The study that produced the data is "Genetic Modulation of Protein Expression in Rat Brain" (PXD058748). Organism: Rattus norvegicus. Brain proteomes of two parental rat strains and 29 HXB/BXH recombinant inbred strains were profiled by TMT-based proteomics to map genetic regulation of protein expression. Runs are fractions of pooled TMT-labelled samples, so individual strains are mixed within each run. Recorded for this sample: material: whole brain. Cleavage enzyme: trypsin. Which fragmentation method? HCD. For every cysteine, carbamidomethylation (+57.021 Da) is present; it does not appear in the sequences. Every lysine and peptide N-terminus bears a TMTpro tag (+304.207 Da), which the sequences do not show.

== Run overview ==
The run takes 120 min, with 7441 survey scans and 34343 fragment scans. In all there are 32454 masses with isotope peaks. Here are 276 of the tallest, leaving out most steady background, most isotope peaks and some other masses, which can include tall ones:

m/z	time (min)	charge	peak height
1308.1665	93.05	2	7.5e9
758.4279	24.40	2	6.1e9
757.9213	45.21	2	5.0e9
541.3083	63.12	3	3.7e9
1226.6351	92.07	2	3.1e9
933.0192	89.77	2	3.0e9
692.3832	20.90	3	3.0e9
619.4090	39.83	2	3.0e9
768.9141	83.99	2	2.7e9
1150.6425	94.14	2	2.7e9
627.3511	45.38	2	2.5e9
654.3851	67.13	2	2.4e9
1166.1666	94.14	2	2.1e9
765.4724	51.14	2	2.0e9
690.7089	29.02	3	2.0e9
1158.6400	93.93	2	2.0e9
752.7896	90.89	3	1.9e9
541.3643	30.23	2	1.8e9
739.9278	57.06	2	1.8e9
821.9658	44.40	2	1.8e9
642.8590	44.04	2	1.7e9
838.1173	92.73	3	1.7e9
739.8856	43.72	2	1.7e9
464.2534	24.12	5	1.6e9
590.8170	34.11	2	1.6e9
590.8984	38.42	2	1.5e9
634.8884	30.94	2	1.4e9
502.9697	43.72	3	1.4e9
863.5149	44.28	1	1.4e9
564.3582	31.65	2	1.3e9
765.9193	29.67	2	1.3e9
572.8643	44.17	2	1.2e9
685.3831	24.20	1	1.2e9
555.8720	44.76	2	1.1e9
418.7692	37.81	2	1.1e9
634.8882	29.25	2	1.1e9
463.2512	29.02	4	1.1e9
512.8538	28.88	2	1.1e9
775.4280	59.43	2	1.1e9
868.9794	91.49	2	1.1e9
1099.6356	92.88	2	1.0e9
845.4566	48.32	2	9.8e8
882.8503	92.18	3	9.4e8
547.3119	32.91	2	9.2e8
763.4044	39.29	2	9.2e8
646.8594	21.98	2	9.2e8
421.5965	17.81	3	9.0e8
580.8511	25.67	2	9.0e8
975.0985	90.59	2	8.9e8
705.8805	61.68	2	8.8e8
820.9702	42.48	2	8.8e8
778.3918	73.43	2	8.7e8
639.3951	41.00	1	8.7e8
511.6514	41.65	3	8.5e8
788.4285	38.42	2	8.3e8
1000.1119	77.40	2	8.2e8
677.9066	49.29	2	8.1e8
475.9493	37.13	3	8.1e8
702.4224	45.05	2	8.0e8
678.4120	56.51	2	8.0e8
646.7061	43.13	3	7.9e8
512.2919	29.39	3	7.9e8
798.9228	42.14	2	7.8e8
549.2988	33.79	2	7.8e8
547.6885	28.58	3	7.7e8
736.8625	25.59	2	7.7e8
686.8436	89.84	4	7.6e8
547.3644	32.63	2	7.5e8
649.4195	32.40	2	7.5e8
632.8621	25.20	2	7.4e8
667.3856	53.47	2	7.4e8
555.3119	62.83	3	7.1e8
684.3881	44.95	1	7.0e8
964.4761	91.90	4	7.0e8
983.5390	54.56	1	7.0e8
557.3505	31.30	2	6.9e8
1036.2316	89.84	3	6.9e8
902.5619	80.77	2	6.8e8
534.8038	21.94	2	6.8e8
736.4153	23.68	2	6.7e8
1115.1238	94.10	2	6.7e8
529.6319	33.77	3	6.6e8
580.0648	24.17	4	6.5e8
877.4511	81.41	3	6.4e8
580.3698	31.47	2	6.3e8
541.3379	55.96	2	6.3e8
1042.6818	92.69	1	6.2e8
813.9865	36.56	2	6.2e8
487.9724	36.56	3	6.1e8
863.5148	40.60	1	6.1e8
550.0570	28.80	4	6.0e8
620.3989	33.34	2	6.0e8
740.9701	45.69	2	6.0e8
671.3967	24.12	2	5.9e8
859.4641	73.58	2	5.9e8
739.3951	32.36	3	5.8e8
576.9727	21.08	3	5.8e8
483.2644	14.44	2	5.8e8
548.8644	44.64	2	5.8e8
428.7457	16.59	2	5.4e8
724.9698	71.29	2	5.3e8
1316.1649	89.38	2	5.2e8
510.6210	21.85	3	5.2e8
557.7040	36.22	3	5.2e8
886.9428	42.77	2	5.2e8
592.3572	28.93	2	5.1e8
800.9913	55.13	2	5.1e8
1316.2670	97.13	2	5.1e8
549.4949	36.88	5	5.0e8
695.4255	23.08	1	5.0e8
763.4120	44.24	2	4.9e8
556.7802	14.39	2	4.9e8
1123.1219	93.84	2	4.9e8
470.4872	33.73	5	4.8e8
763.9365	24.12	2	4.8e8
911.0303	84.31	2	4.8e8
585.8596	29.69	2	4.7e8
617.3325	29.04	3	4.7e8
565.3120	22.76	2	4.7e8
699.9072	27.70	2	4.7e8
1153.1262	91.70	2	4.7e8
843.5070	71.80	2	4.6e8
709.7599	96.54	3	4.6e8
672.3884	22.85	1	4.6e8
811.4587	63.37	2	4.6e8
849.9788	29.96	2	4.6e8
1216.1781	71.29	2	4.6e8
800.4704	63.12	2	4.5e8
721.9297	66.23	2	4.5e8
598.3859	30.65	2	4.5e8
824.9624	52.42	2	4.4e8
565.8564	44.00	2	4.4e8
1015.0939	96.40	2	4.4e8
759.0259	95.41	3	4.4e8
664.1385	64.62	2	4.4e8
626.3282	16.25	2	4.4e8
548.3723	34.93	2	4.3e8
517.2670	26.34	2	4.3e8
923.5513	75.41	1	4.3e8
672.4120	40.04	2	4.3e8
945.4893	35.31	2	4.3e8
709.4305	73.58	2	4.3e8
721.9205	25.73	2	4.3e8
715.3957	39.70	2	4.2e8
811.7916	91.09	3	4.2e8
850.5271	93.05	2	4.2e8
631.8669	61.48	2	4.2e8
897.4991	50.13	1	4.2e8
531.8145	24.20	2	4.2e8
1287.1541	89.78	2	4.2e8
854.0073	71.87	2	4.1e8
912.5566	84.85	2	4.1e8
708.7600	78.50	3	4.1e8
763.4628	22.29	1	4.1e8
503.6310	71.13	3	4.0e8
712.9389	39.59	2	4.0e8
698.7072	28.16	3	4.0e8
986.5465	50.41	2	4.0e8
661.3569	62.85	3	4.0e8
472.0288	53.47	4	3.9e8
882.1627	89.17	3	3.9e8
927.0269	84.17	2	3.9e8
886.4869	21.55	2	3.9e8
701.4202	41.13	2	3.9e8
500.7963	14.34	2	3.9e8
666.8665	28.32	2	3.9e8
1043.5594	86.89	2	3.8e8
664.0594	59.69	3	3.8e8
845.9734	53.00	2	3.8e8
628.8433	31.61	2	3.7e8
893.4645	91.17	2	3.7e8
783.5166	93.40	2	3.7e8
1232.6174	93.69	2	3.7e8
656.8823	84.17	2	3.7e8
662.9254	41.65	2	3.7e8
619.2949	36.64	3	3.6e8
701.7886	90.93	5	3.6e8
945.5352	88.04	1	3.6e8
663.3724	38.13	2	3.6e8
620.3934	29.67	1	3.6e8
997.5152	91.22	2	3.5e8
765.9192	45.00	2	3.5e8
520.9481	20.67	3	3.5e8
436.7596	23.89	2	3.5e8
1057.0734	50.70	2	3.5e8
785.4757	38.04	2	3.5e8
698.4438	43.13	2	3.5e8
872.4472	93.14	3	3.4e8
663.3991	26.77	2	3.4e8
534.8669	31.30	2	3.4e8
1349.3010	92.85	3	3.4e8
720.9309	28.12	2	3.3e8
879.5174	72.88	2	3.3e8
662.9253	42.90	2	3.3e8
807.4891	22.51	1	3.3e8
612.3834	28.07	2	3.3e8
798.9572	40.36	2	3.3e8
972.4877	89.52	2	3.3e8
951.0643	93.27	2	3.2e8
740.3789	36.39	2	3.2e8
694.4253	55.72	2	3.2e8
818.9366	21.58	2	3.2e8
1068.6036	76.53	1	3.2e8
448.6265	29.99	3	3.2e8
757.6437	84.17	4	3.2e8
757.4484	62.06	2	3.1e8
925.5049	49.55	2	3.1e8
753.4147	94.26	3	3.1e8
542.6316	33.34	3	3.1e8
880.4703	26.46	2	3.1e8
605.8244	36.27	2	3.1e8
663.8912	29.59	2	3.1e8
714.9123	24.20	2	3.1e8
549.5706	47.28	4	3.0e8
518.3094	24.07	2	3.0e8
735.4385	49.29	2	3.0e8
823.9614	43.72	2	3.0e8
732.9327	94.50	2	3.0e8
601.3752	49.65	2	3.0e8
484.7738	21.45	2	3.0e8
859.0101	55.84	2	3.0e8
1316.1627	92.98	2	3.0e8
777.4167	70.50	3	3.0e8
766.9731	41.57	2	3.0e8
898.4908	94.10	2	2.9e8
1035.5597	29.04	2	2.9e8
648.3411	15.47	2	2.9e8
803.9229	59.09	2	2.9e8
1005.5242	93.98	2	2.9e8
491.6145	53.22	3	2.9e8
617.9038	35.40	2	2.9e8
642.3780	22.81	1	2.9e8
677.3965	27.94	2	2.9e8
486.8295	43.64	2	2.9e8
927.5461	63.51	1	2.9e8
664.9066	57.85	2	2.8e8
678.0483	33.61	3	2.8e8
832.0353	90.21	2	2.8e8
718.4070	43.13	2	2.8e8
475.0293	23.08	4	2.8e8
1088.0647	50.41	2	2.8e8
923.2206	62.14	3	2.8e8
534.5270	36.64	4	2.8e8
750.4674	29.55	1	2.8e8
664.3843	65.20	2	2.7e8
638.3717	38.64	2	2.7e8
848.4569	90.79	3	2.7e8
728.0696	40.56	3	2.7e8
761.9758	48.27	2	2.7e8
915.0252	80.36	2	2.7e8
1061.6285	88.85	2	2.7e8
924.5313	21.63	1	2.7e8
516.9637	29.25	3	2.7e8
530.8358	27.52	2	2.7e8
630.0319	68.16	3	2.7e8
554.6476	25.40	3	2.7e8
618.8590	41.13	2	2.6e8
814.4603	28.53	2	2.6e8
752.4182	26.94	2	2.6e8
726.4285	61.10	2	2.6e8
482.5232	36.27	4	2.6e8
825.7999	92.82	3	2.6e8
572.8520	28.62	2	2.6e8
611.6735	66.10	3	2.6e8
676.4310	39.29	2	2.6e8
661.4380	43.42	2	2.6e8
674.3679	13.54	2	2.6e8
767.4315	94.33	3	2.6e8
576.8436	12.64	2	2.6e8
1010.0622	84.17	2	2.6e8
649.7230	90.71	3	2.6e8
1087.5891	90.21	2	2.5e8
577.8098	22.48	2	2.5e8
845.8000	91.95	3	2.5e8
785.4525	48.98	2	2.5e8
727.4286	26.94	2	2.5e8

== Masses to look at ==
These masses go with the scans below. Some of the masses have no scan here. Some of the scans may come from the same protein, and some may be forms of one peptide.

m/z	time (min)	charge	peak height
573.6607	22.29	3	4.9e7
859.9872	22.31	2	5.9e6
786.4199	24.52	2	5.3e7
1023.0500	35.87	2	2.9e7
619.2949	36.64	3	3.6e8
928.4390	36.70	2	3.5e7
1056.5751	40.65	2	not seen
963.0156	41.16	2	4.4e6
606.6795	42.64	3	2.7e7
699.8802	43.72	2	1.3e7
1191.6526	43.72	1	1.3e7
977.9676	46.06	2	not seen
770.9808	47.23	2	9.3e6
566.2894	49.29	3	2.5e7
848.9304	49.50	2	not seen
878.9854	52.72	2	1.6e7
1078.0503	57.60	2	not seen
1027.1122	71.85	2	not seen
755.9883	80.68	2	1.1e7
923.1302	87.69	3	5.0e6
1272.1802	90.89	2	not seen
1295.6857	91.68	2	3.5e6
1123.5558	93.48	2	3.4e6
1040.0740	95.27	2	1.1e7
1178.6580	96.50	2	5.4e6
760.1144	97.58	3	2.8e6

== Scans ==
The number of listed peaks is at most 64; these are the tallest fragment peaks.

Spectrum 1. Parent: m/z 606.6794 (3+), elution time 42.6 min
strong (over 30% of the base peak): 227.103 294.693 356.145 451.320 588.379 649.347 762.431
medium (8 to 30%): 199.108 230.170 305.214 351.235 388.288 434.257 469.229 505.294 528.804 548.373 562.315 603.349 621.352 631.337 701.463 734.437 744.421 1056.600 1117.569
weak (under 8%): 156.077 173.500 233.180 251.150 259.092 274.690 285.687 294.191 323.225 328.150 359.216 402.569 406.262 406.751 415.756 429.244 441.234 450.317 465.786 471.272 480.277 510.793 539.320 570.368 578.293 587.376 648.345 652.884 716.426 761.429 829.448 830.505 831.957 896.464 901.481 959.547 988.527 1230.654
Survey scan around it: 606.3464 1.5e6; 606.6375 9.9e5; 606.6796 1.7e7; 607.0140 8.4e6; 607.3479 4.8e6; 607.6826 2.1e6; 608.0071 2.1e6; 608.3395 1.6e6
Assigned peaks: 649.347 [b4], 451.320 [y1], 762.431 [b5], 294.693 [y2 2+], 588.379 [y2], 356.145 [int(PEE)], 227.103 [int(PE)], 631.337 [b4-H2O], 434.257 [b1], 1056.600 [y6], 562.315 [b3], 744.421 [b5-H2O], 734.437 [a5], 621.352 [a4], 199.108 [int(PE-CO)], 305.214 [cleaved tag], 528.804 [y6 2+], 701.463 [y3], 1117.569 [b8], 505.294 [b2], 351.235 [y3 2+], 469.229 [int(IPEE)], 988.527 [b7], 251.150 [int(LH)], 406.751 [y4-H2O 2+], 830.505 [y4], 1230.654 [b9], 959.547 [y5], 570.368 [y2-H2O], 415.756 [y4 2+], 480.277 [y5 2+], 259.092 [int(EE)], 406.262 [a1], 471.272 [y5-H2O 2+]
Suggested sequence: EAGSIPEELHK
Confidence in the match: very strong, 99%
Protein: Alpha-ketoglutarate-dependent dioxygenase FTO (Fto, Q2A121)

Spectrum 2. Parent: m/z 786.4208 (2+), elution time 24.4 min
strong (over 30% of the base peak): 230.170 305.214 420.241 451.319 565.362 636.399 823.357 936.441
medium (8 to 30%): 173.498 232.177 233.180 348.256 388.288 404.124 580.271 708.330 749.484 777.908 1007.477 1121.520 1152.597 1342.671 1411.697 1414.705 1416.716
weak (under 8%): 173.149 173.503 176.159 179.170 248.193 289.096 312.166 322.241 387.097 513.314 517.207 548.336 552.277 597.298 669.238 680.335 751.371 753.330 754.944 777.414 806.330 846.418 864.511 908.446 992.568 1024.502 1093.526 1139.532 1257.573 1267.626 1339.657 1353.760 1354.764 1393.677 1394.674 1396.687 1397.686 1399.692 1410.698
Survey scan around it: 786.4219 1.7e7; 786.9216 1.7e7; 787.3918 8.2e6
Assigned peaks: 823.357 [b4], 420.241 [b1], 636.399 [y3], 565.362 [y2], 451.319 [y1], 305.214 [cleaved tag], 936.441 [b5], 749.484 [y4], 1007.477 [b6], 1121.520 [b7], 708.330 [b3], 580.271 [b2], 404.124 [int(CQD)], 777.908 [precursor-NH3 2+], 1152.597 [y7], 680.335 [a3], 864.511 [y5], 552.277 [a2], 908.446 [a5], 806.330 [b4-NH3], 517.207 [int(CQDI)], 289.096 [int(CQ)], 992.568 [y6], 548.336 [y2-NH3], 777.414 [precursor-H2O 2+], 1093.526 [a7]
Suggested sequence: DCQDIANK
Confidence in the match: very strong, 99%
Protein: Fibrinogen gamma chain (Fgg, P02680)

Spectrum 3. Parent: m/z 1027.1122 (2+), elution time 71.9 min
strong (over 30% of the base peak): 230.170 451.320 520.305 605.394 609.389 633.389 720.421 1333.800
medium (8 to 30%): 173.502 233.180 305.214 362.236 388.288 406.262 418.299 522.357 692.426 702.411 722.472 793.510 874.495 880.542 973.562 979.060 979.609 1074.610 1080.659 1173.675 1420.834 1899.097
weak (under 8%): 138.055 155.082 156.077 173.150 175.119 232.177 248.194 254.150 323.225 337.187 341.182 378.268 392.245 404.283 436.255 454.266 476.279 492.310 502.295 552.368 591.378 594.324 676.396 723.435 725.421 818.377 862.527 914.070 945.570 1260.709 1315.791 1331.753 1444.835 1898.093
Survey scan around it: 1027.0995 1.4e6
Assigned peaks: 720.421 [b4], 451.320 [y1], 633.389 [b3], 520.305 [b2], 609.389 [y3], 1333.800 [y11], 605.394 [a3], 305.214 [cleaved tag], 406.262 [b1], 522.357 [y2], 880.542 [y6], 722.472 [y4], 1080.659 [y8], 692.426 [a4], 793.510 [y5], 1074.610 [b8], 874.495 [b6], 702.411 [b4-H2O], 1173.675 [b9], 1420.834 [y12], 973.562 [b7], 979.609 [y7], 492.310 [a2], 1260.709 [b10], 1331.753 [b11], 945.570 [a7], 254.150 [int(PGV)], 1315.791 [y11-H2O], 155.082 [int(PG)], 454.266 [int(PGVTV)], 502.295 [b2-H2O], 341.182 [int(SPGV)], 591.378 [y3-H2O], 862.527 [y6-H2O], 1444.835 [b12], 378.268 [a1]
Suggested sequence: TNLSPGVTVSALSAK
Confidence in the match: very strong, 99%
Protein: Mitochondrial antiviral-signaling protein (Mavs, Q66HG9)

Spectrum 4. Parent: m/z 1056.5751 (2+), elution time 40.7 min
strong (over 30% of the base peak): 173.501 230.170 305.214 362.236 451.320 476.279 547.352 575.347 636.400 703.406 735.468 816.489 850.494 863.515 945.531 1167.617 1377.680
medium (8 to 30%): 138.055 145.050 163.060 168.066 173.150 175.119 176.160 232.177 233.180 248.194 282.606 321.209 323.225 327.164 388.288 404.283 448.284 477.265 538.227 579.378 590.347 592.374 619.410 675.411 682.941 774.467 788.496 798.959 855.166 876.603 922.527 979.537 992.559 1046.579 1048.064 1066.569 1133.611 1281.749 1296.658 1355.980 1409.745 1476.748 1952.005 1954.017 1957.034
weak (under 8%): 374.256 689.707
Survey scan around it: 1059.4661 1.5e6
Assigned peaks: 703.406 [b4], 451.320 [y1], 636.400 [y3], 575.347 [b3], 735.468 [y4], 476.279 [b2], 305.214 [cleaved tag], 945.531 [b6], 816.489 [b5], 547.352 [a3], 1377.680 [b10], 362.236 [b1], 1167.617 [y8], 850.494 [y5], 1066.569 [y7], 1046.579 [b7], 579.378 [y2], 1296.658 [y9], 1048.064 [precursor-NH3 2+], 675.411 [a4], 979.537 [y6], 1133.611 [b8], 788.496 [a5], 1476.748 [b11], 1409.745 [y10], 448.284 [a2]
Suggested sequence: GNVQLETSEDVGQK
Confidence in the match: very strong, 99%
Protein: Inositol-trisphosphate 3-kinase A (Itpka, P17105)

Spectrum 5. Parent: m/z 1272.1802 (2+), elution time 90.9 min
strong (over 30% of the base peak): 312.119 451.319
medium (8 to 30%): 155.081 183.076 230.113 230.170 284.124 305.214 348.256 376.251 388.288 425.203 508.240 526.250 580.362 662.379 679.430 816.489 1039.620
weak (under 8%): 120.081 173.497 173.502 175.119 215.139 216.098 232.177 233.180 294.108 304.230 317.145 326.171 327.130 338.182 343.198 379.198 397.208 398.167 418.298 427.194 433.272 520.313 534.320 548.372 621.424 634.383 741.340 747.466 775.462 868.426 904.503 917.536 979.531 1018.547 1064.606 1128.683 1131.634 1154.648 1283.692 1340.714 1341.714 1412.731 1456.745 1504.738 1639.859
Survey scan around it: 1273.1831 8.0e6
Assigned peaks: 451.319 [y1], 1039.620 [y6], 305.214 [cleaved tag], 376.251 [b1], 662.379 [b4], 348.256 [a1], 621.424 [y3], 775.462 [b5], 433.272 [b2], 1154.648 [y7], 1412.731 [y9], 534.320 [b3], 120.081 [Imm-F], 747.466 [a5], 1283.692 [y8], 904.503 [b6], 1018.547 [b7], 343.198 [int(TQI)], 1504.738 [b11], 634.383 [a4], 1131.634 [b8], 1639.859 [y11]
Suggested sequence: AGTQIENIEEDFRDGLK
Confidence in the match: very strong, 99%
Protein: Alpha-actinin-1 (Actn1, Q9Z1P2)

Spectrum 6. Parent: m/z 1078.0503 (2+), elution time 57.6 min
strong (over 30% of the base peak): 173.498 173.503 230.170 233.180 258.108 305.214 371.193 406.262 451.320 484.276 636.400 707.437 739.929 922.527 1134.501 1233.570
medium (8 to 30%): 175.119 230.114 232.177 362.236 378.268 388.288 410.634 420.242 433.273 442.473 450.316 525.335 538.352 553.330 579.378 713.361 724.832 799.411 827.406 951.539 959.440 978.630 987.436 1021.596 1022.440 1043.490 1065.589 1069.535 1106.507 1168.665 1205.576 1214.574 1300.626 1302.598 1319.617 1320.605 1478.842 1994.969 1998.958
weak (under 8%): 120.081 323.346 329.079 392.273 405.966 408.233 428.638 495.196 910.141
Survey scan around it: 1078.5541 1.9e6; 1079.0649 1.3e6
Assigned peaks: 451.320 [y1], 636.400 [y3], 305.214 [cleaved tag], 707.437 [y4], 406.262 [b1], 1134.501 [b6], 1233.570 [b7], 922.527 [y6], 553.330 [b2], 987.436 [b5], 827.406 [b4], 1106.507 [a6], 959.440 [a5], 1021.596 [y7], 799.411 [a4], 1205.576 [a7], 525.335 [a2], 579.378 [y2], 1320.605 [b8], 1168.665 [y8], 378.268 [a1], 713.361 [b3], 1069.535 [precursor-NH3 2+], 1302.598 [b8-H2O], 120.081 [Imm-F]
Suggested sequence: TFCNCFVSQAGQK
Confidence in the match: very strong, 99%
Protein: Phospholipase A-2-activating protein (Plaa, P54319)

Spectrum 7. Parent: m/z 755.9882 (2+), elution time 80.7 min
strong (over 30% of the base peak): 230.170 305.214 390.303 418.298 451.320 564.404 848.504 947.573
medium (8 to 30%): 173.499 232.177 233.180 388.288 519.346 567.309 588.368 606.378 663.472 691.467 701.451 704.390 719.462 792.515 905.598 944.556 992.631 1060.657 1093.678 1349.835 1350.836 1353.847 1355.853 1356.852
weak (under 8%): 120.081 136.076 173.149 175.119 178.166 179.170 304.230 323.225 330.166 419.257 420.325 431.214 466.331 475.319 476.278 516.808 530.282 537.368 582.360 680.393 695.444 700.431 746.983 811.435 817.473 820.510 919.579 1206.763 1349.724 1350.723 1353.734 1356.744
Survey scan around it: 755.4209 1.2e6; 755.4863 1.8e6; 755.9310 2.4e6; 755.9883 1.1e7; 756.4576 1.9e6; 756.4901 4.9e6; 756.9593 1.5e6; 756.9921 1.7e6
Assigned peaks: 451.320 [y1], 418.298 [b1], 848.504 [b5], 305.214 [cleaved tag], 564.404 [y2], 947.573 [b6], 390.303 [a1], 519.346 [b2], 606.378 [b3], 663.472 [y3], 1093.678 [y7], 1060.657 [b7], 719.462 [b4], 792.515 [y4], 992.631 [y6], 588.368 [b3-H2O], 691.467 [a4], 701.451 [b4-H2O], 905.598 [y5], 431.214 [int(TSLE)], 820.510 [a5], 919.579 [a6], 746.983 [precursor-H2O 2+], 330.166 [int(SLE)]
Suggested sequence: ITSLEVIK
Confidence in the match: very strong, 99%
Protein: Platelet factor 4 (Pf4, P06765)

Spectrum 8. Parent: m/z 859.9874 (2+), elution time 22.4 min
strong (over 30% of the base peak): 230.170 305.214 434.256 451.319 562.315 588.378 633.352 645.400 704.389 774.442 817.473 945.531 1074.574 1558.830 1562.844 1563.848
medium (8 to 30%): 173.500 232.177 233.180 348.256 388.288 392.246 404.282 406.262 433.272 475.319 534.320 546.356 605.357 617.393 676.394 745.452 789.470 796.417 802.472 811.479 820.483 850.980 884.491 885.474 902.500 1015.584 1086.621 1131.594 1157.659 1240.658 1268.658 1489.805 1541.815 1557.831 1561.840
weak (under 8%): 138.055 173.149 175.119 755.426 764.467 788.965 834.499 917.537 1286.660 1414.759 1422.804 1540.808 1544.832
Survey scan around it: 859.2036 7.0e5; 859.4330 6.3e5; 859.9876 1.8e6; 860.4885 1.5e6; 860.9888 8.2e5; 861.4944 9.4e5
Assigned peaks: 451.319 [y1], 704.389 [b4], 645.400 [y3], 434.256 [b1], 305.214 [cleaved tag], 633.352 [b3], 562.315 [b2], 817.473 [b5], 588.378 [y2], 774.442 [y4], 945.531 [b6], 1074.574 [b7], 1015.584 [y6], 1086.621 [y7], 1131.594 [b8], 885.474 [y5-NH3], 902.500 [y5], 1268.658 [b9], 850.980 [precursor-H2O 2+], 1157.659 [y8], 406.262 [a1], 676.394 [a4], 605.357 [a3], 884.491 [y5-H2O], 534.320 [a2], 1240.658 [a9], 917.537 [a6]
Suggested sequence: EQAALQEGHK
Confidence in the match: very strong, 99%
Protein: Large neutral amino acids transporter small subunit 4 (Slc43a2, A0A8I6AUR9)

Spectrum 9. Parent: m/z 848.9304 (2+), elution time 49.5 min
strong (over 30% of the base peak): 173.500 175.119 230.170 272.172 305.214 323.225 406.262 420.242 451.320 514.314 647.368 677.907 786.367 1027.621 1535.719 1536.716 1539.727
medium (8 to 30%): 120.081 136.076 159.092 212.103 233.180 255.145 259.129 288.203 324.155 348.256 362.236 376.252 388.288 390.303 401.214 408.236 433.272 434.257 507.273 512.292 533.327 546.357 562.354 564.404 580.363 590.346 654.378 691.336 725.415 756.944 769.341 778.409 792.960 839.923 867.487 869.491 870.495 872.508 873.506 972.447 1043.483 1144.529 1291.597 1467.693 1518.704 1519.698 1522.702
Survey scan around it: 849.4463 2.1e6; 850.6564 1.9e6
Assigned peaks: 175.119 [y1], 305.214 [cleaved tag], 406.262 [b1], 786.367 [y6], 725.415 [b4], 654.378 [b3], 1291.597 [y10], 288.203 [y2], 1144.529 [y9], 1043.483 [y8], 769.341 [y6-NH3], 512.292 [y4], 159.092 [Imm-W], 408.236 [y3-NH3], 839.923 [precursor-H2O 2+], 120.081 [Imm-F], 972.447 [y7]
Suggested sequence: TFTAWCNSHLR
Confidence in the match: very strong, 99%
Protein: Alpha-actinin-1 (Actn1, Q9Z1P2) (or a close relative)
Apparently also in the isolation window: LGGDMAPNVDEDPPKPER, charge 3, m/z 849.11; its peaks: 401.214 [y3], 647.368 [b4], 778.409 [b5], 1027.621 [y6], 1518.704 [b12]

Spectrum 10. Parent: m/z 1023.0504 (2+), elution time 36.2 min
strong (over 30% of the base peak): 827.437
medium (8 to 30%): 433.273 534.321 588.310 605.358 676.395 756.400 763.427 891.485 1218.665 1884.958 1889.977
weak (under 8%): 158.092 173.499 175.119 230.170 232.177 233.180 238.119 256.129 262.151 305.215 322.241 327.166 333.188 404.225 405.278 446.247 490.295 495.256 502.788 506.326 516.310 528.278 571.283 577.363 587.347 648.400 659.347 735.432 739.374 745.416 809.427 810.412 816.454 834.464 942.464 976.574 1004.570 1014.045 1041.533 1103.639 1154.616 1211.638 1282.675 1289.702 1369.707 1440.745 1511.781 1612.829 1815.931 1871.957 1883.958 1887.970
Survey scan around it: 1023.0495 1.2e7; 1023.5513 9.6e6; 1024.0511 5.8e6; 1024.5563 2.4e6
Assigned peaks: 827.437 [y9], 433.273 [b1], 756.400 [y8], 605.358 [b3], 676.395 [b4], 1218.665 [b10], 534.321 [b2], 588.310 [y6], 763.427 [b5], 891.485 [b7], 405.278 [a1], 1211.638 [y13], 1440.745 [y16], 1004.570 [b8], 1369.707 [y15], 175.119 [y1], 1612.829 [y18], 571.283 [y6-NH3], 305.215 [cleaved tag], 942.464 [y10], 834.464 [b6], 1041.533 [y11], 1511.781 [y17], 327.166 [int(APSA)], 809.427 [y9-H2O], 1282.675 [y14], 577.363 [a3], 739.374 [y8-NH3], 1289.702 [b11], 1103.639 [b9], 587.347 [b3-H2O], 506.326 [a2], 1014.045 [precursor-H2O 2+], 810.412 [y9-NH3], 816.454 [b6-H2O], 404.225 [y4], 256.129 [int(APS)], 262.151 [y2], 238.119 [int(APS-H2O)], 648.400 [a4], 745.416 [b5-H2O], 333.188 [y3], 1154.616 [y12], 495.256 [int(PAPSAA)], 516.310 [b2-H2O], 976.574 [a8], 659.347 [y7], 158.092 [y1-NH3], 735.432 [a5]
Suggested sequence: QTAASAGLVDAPAPSAASR
Confidence in the match: very strong, 99%
Protein: Synapsin-2 (Syn2, Q63537)

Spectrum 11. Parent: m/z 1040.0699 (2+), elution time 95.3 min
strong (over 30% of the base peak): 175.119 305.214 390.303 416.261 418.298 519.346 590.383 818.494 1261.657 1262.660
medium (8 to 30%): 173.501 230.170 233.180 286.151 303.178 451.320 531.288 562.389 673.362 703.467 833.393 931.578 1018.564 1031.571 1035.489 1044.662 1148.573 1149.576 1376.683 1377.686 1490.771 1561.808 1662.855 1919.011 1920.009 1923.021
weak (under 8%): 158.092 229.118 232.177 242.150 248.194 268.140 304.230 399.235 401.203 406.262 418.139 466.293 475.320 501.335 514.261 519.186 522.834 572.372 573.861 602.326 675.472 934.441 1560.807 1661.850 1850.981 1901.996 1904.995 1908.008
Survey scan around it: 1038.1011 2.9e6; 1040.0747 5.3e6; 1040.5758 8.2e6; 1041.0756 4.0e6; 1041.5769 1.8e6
Assigned peaks: 416.261 [y3], 418.298 [b1], 818.494 [b5], 175.119 [y1], 390.303 [a1], 305.214 [cleaved tag], 590.383 [b3], 1262.660 [y11 M+1], 519.346 [b2], 1261.657 [y11], 703.467 [b4], 931.578 [b6], 1149.576 [y10 M+1], 1148.573 [y10], 1031.571 [precursor-NH3 2+], 1035.489 [y9], 1044.662 [b7], 286.151 [y2-NH3], 673.362 [y6], 531.288 [y4], 303.178 [y2], 1376.683 [y12], 833.393 [y7], 562.389 [a3], 934.441 [y8], 572.372 [b3-H2O], 418.139 [int(CAAD)], 1661.850 [y15], 501.335 [b2-H2O], 602.326 [y5], 401.203 [int(TAID)], 514.261 [y4-NH3], 242.150 [int(IQ)], 675.472 [a4], 399.235 [y3-NH3], 158.092 [y1-NH3], 229.118 [int(ID)], 1560.807 [y14]
Suggested sequence: LTAIDILTTCAADIQR
Confidence in the match: very strong, 99%
Protein: U5 small nuclear ribonucleoprotein 200 kDa helicase (Snrnp200, F1LNJ2)

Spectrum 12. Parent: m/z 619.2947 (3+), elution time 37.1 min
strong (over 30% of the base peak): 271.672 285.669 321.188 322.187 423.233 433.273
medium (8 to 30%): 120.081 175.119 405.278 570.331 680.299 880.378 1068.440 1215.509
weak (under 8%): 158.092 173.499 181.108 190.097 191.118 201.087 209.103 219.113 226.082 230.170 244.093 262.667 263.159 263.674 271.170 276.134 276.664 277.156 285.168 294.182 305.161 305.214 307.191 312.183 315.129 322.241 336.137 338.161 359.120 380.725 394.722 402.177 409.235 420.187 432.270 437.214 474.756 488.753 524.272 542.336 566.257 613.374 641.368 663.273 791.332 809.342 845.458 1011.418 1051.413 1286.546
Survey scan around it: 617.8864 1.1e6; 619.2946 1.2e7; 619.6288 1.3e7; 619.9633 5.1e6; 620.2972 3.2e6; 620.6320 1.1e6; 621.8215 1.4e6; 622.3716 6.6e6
Assigned peaks: 285.669 [b2 2+], 433.273 [b1], 322.187 [y2], 321.188 [b3 2+], 423.233 [b5 2+], 1068.440 [y9], 1215.509 [y10], 570.331 [b2], 880.378 [y7], 175.119 [y1], 680.299 [y5], 120.081 [Imm-F], 405.278 [a1], 809.342 [y6], 641.368 [b3], 305.161 [y2-NH3], 394.722 [b4 2+], 542.336 [a2], 1286.546 [y11], 1011.418 [y8], 305.214 [cleaved tag], 437.214 [y3], 158.092 [y1-NH3], 209.103 [int(HA)], 244.093 [int(EN)], 276.134 [int(AFG)], 201.087 [int(AE)], 219.113 [y3 2+], 277.156 [b2-NH3 2+], 663.273 [y5-NH3], 524.272 [b7 2+], 566.257 [y4], 226.082 [int(EN-H2O)], 359.120 [int(NED)], 336.137 [int(FGM)], 420.187 [y3-NH3], 845.458 [b5], 276.664 [b2-H2O 2+], 1051.413 [y9-NH3], 791.332 [y6-H2O], 181.108 [int(HA-CO)], 613.374 [a3], 488.753 [b6 2+], 312.183 [b3-H2O 2+], 315.129 [int(AEN)]
Suggested sequence: QHAFGMAENEDFR
Confidence in the match: very strong, 99%
Protein: Synapsin-2 (Syn2, Q63537)

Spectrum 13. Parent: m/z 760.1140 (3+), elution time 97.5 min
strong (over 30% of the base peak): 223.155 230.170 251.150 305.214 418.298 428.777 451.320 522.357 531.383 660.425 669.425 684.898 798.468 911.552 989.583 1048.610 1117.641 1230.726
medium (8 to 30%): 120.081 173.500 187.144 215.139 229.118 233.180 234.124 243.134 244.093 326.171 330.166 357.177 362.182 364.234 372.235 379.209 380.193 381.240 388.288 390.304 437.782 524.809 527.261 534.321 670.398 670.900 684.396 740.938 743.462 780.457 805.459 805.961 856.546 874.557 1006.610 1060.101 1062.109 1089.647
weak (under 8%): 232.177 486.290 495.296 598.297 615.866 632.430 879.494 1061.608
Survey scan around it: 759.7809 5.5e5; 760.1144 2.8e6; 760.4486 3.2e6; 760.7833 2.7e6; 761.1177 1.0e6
Assigned peaks: 451.320 [y1], 798.468 [y4], 669.425 [y3], 660.425 [b3], 522.357 [y2], 1117.641 [b7], 418.298 [b1], 911.552 [y5], 989.583 [b6], 251.150 [int(LH)], 531.383 [b2], 1230.726 [b8], 223.155 [int(LH-CO)], 305.214 [cleaved tag], 684.898 [b9 2+ M+1], 1048.610 [y6], 743.462 [b4-H2O], 362.182 [int(HLE-H2O)], 874.557 [b5], 684.396 [b9 2+], 780.457 [y4-H2O], 805.961 [b11 2+ M+1], 390.304 [a1], 524.809 [y6 2+], 244.093 [int(DQ)], 330.166 [int(TID)], 805.459 [b11 2+], 229.118 [int(ID)], 856.546 [b5-H2O], 1089.647 [a7], 380.193 [int(HLE)], 357.177 [int(IDQ)], 740.938 [b10 2+], 243.134 [int(LE)], 215.139 [int(TI)], 364.234 [int(LHL)], 379.209 [int(QLH)], 527.261 [int(HLEF)], 120.081 [Imm-F], 187.144 [int(TI-CO)], 632.430 [a3]
Suggested sequence: LLETIDQLHLEFAK
Confidence in the match: very strong, 99%
Protein: a variant or close relative of Alpha-actinin-1 (Actn1, Q9Z1P2)

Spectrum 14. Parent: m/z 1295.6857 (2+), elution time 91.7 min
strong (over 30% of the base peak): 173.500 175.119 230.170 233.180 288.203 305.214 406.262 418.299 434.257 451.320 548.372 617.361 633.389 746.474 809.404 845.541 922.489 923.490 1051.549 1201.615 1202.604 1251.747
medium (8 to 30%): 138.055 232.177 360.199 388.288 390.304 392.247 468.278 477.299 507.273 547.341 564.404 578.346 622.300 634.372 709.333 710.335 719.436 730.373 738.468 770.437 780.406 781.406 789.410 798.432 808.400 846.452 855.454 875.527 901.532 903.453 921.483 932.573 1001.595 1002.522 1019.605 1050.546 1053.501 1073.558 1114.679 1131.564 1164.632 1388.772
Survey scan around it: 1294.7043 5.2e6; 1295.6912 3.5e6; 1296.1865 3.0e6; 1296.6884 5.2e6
Assigned peaks: 305.214 [cleaved tag], 451.320 [y1], 406.262 [b1], 617.361 [b4-H2O], 1202.604 [b9], 1002.522 [b7], 738.468 [y4], 798.432 [b5], 477.299 [b2], 901.532 [y5], 1073.558 [b8], 564.404 [y2], 578.346 [b3], 855.454 [b6], 1388.772 [y9], 770.437 [a5]
Suggested sequence: TATGYGFAEPYNLYSSLK
Confidence in the match: very strong, 99%
Protein: Phosphatidylinositol 3-kinase regulatory subunit alpha (Pik3r1, A6I5C4)

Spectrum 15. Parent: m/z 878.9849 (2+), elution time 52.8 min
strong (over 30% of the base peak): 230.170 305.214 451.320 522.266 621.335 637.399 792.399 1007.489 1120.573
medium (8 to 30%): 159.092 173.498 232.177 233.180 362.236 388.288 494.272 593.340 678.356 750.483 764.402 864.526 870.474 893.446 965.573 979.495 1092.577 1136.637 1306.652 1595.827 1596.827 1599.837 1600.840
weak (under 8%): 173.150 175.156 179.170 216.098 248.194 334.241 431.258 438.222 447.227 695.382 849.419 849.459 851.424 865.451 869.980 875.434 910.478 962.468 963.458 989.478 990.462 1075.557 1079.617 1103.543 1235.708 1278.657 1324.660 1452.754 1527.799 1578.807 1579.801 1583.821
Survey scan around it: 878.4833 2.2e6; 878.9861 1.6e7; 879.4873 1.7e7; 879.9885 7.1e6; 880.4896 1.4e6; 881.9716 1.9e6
Assigned peaks: 637.399 [y2], 451.320 [y1], 1007.489 [b7], 522.266 [b2], 1120.573 [b8], 621.335 [b3], 305.214 [cleaved tag], 792.399 [b5], 362.236 [b1], 593.340 [a3], 750.483 [y3], 494.272 [a2], 678.356 [b4], 1136.637 [y7], 893.446 [b6], 870.474 [precursor-NH3 2+], 1092.577 [a8], 1306.652 [b9], 864.526 [y4], 979.495 [a7], 965.573 [y5], 764.402 [a5], 159.092 [Imm-W], 989.478 [b7-H2O], 869.980 [precursor-H2O 2+], 1278.657 [a9], 865.451 [a6], 334.241 [a1], 1079.617 [y6], 1103.543 [b8-NH3], 990.462 [b7-NH3], 875.434 [b6-H2O], 216.098 [int(NT)], 1235.708 [y8]
Suggested sequence: GCVGNTNIWK
Confidence in the match: very strong, 99%
Protein: Glutamate receptor ionotropic, NMDA 1 (Grin1, P35439)

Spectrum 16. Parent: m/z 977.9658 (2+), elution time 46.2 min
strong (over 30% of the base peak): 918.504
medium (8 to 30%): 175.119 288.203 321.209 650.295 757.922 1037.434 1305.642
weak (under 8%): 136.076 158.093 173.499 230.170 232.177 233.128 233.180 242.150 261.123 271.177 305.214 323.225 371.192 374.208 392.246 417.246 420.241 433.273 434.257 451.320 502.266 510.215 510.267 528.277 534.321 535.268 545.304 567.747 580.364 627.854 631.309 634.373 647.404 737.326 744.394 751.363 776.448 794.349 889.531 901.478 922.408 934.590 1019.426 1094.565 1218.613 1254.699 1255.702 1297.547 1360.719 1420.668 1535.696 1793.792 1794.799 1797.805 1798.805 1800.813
Assigned peaks: 918.504 [y7], 1037.434 [b7], 288.203 [y2], 650.295 [b3], 175.119 [y1], 1305.642 [y11], 420.241 [b1], 535.268 [b2], 261.123 [int(PY)], 305.214 [cleaved tag], 901.478 [y7-NH3], 545.304 [y4], 1420.668 [y12], 233.128 [int(PY-CO)], 502.266 [int(PYIQ)], 631.309 [int(PYIQE)], 922.408 [b6], 737.326 [b4], 392.246 [a1], 1535.696 [y13], 794.349 [b5], 374.208 [int(PYI)], 158.093 [y1-NH3], 1297.547 [b9], 417.246 [y3], 528.277 [y4-NH3], 371.192 [int(IQE)], 1019.426 [b7-H2O], 1218.613 [y10], 744.394 [int(PYIQEL)], 136.076 [Imm-Y], 271.177 [y2-NH3], 242.150 [int(IQ)]
Suggested sequence: DDDSGQDPYIQELR
Confidence in the match: very strong, 99%
Protein: Uroporphyrinogen III synthase (Uros, Q5XIF2)

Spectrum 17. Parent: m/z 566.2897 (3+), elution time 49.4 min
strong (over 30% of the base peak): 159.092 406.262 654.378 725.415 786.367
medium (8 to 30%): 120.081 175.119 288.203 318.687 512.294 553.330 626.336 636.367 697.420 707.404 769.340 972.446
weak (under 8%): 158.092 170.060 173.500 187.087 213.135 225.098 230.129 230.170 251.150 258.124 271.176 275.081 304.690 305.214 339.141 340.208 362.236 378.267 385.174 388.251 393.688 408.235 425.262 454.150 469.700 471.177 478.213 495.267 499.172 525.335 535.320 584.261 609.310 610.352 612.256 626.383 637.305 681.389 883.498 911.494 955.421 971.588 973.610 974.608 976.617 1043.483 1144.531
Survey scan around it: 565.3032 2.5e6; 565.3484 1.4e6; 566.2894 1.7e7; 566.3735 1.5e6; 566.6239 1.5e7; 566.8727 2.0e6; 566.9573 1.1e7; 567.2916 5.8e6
Same neutral mass as scan 9, in a different charge state and at about the same time. Recurring here: that scan's b4, y1, y2, y4, y6, y7, y8 and y9.
Assigned peaks: 159.092 [Imm-W], 786.367 [y6], 406.262 [b1], 654.378 [b3], 725.415 [b4], 553.330 [b2], 626.336 [y5], 636.367 [b3-H2O], 175.119 [y1], 972.446 [y7], 120.081 [Imm-F], 512.294 [y4], 288.203 [y2], 707.404 [b4-H2O], 769.340 [y6-NH3], 697.420 [a4], 425.262 [y3], 478.213 [y7-NH3 2+], 609.310 [y5-NH3], 1043.483 [y8], 525.335 [a2], 626.383 [a3], 408.235 [y3-NH3], 535.320 [b2-H2O], 305.214 [cleaved tag], 378.267 [a1], 225.098 [int(SH)], 499.172 [int(CNSH)], 955.421 [y7-NH3], 339.141 [int(NSH)], 251.150 [int(HL)], 385.174 [y6-NH3 2+], 883.498 [a5], 271.176 [y2-NH3], 911.494 [b5], 275.081 [int(CN)], 393.688 [y6 2+], 158.092 [y1-NH3], 213.135 [y3 2+], 258.124 [int(AW)], 230.129 [int(AW-CO)], 495.267 [y4-NH3], 1144.531 [y9]
Suggested sequence: TFTAWCNSHLR
Confidence in the match: very strong, 99%
Protein: Alpha-actinin-1 (Actn1, Q9Z1P2) (or a close relative)

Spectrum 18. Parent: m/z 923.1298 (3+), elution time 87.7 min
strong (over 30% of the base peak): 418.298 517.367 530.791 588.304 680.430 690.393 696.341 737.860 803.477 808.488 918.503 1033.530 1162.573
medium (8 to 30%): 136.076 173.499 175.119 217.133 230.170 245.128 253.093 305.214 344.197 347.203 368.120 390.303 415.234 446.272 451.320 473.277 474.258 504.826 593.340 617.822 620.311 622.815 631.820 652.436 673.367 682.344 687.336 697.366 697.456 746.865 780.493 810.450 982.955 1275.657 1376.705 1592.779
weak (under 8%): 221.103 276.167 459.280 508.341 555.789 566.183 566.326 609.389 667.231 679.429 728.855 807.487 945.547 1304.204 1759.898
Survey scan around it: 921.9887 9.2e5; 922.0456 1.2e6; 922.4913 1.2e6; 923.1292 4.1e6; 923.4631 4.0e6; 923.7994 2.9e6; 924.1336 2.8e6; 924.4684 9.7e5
Assigned peaks: 690.393 [y6], 517.367 [b2], 803.477 [y7], 808.488 [b4], 588.304 [b7 2+], 737.860 [b10-H2O 2+], 680.430 [b3], 530.791 [b6 2+], 1162.573 [y10], 418.298 [b1], 918.503 [y8], 696.341 [b9 2+], 1033.530 [y9], 622.815 [b8-H2O 2+], 631.820 [b8 2+], 687.336 [b9-H2O 2+], 473.277 [b5 2+], 1275.657 [y11], 253.093 [int(HD)], 175.119 [y1], 1376.705 [y12], 746.865 [b10 2+], 347.203 [y3], 136.076 [Imm-Y], 344.197 [int(PFV)], 245.128 [int(PF)], 368.120 [int(HDD)], 305.214 [cleaved tag], 982.955 [b14 2+], 780.493 [a4], 390.303 [a1], 673.367 [y6-NH3], 1592.779 [y14], 217.133 [int(PF-CO)], 593.340 [y5], 652.436 [a3], 415.234 [int(PFVA)], 446.272 [y4], 276.167 [y2], 945.547 [b5]
Suggested sequence: LVYQHDDSETIEDDIPFVATR
Confidence in the match: very strong, 99%
Protein: Chondroitin sulfate proteoglycan 4 (Cspg4, Q00657)

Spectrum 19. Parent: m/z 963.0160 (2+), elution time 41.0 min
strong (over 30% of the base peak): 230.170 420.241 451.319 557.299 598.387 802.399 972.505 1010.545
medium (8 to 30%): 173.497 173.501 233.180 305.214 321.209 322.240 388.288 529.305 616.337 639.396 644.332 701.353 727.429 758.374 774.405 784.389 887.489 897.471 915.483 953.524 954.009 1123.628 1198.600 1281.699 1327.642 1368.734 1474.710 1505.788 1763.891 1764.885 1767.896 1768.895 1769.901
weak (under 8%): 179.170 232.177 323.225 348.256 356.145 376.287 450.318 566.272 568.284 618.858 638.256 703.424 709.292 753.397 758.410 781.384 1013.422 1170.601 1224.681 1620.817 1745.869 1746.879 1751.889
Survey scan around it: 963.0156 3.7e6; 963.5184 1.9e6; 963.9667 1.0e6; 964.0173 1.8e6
Assigned peaks: 420.241 [b1], 1010.545 [y6], 451.319 [y1], 557.299 [b2], 802.399 [b5], 598.387 [y2], 972.505 [b7], 953.524 [y5], 305.214 [cleaved tag], 915.483 [b6], 644.332 [b3], 784.389 [b5-H2O], 954.009 [precursor-H2O 2+], 727.429 [y3], 1123.628 [y7], 701.353 [b4], 529.305 [a2], 887.489 [a6], 897.471 [b6-H2O], 774.405 [a5], 1505.788 [y11], 1327.642 [b10], 1281.699 [y9], 1198.600 [b9], 1368.734 [y10], 616.337 [a3], 1474.710 [b11], 753.397 [y11 2+], 1170.601 [a9], 356.145 [int(PEE)], 1224.681 [y8]
Suggested sequence: DHSGTLGPEEFK
Confidence in the match: very strong, 99%
Protein: Alpha-actinin-1 (Actn1, Q9Z1P2)

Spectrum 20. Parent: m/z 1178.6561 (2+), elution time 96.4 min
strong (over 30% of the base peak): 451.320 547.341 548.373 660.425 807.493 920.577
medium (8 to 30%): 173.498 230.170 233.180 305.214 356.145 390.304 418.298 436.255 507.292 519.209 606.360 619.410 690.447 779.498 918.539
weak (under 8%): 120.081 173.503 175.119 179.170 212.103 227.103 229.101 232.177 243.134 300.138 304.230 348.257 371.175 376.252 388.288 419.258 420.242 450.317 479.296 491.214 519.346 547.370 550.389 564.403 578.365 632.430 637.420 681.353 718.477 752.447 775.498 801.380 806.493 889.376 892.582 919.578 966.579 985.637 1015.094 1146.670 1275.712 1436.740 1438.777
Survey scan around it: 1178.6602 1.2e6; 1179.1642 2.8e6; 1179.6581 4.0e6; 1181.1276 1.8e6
Assigned peaks: 548.373 [y2], 807.493 [b4], 660.425 [b3], 920.577 [b5], 451.320 [y1], 547.341 [b2], 418.298 [b1], 305.214 [cleaved tag], 619.410 [y3], 918.539 [y6], 356.145 [int(PEE)], 779.498 [a4], 390.304 [a1], 690.447 [y4], 519.209 [int(PEEY)], 892.582 [a5], 300.138 [int(PMA)], 632.430 [a3], 227.103 [int(PE)], 1275.712 [b8], 371.175 [int(PMAA)], 519.346 [a2], 1436.740 [y10], 229.101 [int(PM)], 1438.777 [b9], 243.134 [int(EL)], 1146.670 [b7], 120.081 [Imm-F]
Suggested sequence: LELFLPEEYPMAAPK
Confidence in the match: very strong, 99%
Protein: Ubiquitin-conjugating enzyme E2 N (Ube2n, Q9EQX9)

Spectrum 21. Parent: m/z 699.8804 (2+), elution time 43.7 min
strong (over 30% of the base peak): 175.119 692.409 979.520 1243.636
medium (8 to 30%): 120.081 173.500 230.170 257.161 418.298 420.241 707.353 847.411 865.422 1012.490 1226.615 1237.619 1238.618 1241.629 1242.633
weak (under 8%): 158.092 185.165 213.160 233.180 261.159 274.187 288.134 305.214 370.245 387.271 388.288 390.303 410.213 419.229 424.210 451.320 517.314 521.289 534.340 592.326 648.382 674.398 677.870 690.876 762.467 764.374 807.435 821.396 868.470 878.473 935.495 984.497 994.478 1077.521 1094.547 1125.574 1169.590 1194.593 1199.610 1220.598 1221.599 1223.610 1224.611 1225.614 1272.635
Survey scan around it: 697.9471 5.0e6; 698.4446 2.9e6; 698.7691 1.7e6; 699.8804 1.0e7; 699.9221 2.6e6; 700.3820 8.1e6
Assigned peaks: 692.409 [y6], 175.119 [y1], 979.520 [y9], 707.353 [b4], 420.241 [b1], 120.081 [Imm-F], 865.422 [b6], 1012.490 [b7], 847.411 [b6-H2O], 257.161 [y2-NH3], 305.214 [cleaved tag], 592.326 [b3], 764.374 [b5], 370.245 [y3-NH3], 158.092 [y1-NH3], 521.289 [b2], 1125.574 [b8], 419.229 [int(GTFL)], 878.473 [y8], 807.435 [y7], 274.187 [y2], 534.340 [y4], 387.271 [y3], 994.478 [b7-H2O], 984.497 [a7], 213.160 [int(LV)], 674.398 [y6-H2O], 185.165 [int(LV-CO)], 690.876 [precursor-H2O 2+], 261.159 [int(FL)], 517.314 [y4-NH3]
Suggested sequence: DTADGTFLVR
Confidence in the match: very strong, 99%
Protein: Phosphatidylinositol 3-kinase regulatory subunit alpha (Pik3r1, A6I5C4)

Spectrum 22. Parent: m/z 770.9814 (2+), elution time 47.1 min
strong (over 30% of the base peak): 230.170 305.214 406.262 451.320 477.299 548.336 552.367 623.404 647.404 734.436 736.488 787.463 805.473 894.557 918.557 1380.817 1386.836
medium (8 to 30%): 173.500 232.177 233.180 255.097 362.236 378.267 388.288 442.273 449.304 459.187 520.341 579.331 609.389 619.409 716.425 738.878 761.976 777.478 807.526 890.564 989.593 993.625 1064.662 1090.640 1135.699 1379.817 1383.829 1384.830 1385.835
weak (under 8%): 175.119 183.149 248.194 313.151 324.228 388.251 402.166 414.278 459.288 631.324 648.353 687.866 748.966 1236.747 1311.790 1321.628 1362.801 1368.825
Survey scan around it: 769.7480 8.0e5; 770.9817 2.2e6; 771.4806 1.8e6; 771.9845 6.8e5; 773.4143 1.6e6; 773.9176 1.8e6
Assigned peaks: 548.336 [b3], 623.404 [y3], 647.404 [b4], 805.473 [b6], 451.320 [y1], 552.367 [y2], 406.262 [b1], 918.557 [b7], 477.299 [b2], 894.557 [y6], 734.436 [b5], 305.214 [cleaved tag], 736.488 [y4], 787.463 [b6-H2O], 989.593 [b8], 807.526 [y5], 520.341 [a3], 1064.662 [y8], 993.625 [y7], 619.409 [a4], 1090.640 [b9], 716.425 [b5-H2O], 1135.699 [y9], 378.267 [a1], 449.304 [a2], 777.478 [a6], 890.564 [a7], 761.976 [precursor-H2O 2+], 459.288 [b2-H2O]
Suggested sequence: TAAVSAIATK
Confidence in the match: very strong, 99%
Protein: Ketimine reductase mu-crystallin (Crym, Q9QYU4)

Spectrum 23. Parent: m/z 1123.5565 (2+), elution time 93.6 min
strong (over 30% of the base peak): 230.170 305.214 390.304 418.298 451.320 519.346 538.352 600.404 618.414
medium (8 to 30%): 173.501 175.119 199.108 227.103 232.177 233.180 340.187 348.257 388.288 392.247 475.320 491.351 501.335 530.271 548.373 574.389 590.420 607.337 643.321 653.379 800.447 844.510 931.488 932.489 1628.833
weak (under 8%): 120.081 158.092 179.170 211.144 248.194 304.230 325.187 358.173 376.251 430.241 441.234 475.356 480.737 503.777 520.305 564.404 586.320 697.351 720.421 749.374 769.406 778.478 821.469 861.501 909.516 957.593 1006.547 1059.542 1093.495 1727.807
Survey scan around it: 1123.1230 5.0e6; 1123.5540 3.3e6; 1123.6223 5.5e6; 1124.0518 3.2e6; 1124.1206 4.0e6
Assigned peaks: 305.214 [cleaved tag], 392.247 [b1], 643.321 [y5], 175.119 [y1], 607.337 [b3], 720.421 [b4], 520.305 [b2], 120.081 [Imm-F], 1006.547 [b7], 821.469 [b5], 158.092 [y1-NH3], 1093.495 [y9]
Suggested sequence: SQSLTNAFSFSESSFFR
Confidence in the match: strong, 90%
Protein: Synapsin-2 (Syn2, Q63537)

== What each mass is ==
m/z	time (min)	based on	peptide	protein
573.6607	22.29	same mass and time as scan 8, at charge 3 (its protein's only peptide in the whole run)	EQAALQEGHK	Slc43a2 (rests on one peptide)
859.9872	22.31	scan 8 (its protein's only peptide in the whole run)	EQAALQEGHK	Slc43a2 (rests on one peptide)
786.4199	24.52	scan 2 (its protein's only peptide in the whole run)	DCQDIANK	Fgg (rests on one peptide)
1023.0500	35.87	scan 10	QTAASAGLVDAPAPSAASR	Syn2
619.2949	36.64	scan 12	QHAFGMAENEDFR	Syn2
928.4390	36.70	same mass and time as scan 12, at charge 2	QHAFGMAENEDFR	Syn2
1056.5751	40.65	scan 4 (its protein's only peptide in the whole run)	GNVQLETSEDVGQK	Itpka (rests on one peptide)
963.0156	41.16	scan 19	DHSGTLGPEEFK	Actn1
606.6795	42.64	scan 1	EAGSIPEELHK	Fto
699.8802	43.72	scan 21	DTADGTFLVR	Pik3r1
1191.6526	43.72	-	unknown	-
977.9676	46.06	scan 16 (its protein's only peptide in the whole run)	DDDSGQDPYIQELR	Uros (rests on one peptide)
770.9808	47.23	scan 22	TAAVSAIATK	Crym
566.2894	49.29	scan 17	TFTAWCNSHLR	Actn1 (or a close relative)
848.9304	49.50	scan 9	TFTAWCNSHLR	Actn1 (or a close relative)
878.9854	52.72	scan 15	GCVGNTNIWK	Grin1
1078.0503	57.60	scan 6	TFCNCFVSQAGQK	Plaa
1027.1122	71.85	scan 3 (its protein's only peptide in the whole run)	TNLSPGVTVSALSAK	Mavs (rests on one peptide)
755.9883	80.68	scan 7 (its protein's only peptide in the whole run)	ITSLEVIK	Pf4 (rests on one peptide)
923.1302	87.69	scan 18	LVYQHDDSETIEDDIPFVATR	Cspg4
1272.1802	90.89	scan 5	AGTQIENIEEDFRDGLK	Actn1
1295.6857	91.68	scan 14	TATGYGFAEPYNLYSSLK	Pik3r1
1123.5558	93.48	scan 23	SQSLTNAFSFSESSFFR	Syn2
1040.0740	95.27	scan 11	LTAIDILTTCAADIQR	Snrnp200
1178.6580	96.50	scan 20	LELFLPEEYPMAAPK	Ube2n
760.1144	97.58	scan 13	LLETIDQLHLEFAK	a variant or close relative of Actn1

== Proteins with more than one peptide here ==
- Scans 5, 9, 13, 17 and 19: 4 peptides of Alpha-actinin-1 (Actn1, Q9Z1P2) or of its close relatives.
- Scans 10, 12 and 23: 3 peptides of Synapsin-2 (Syn2, Q63537). These scans cover residues 94-112, 188-200 and 544-560 of its 586 residues.
- Scans 14 and 21: 2 peptides of Phosphatidylinositol 3-kinase regulatory subunit alpha (Pik3r1, A6I5C4). These scans cover residues 349-358 and 675-692 of its 724 residues.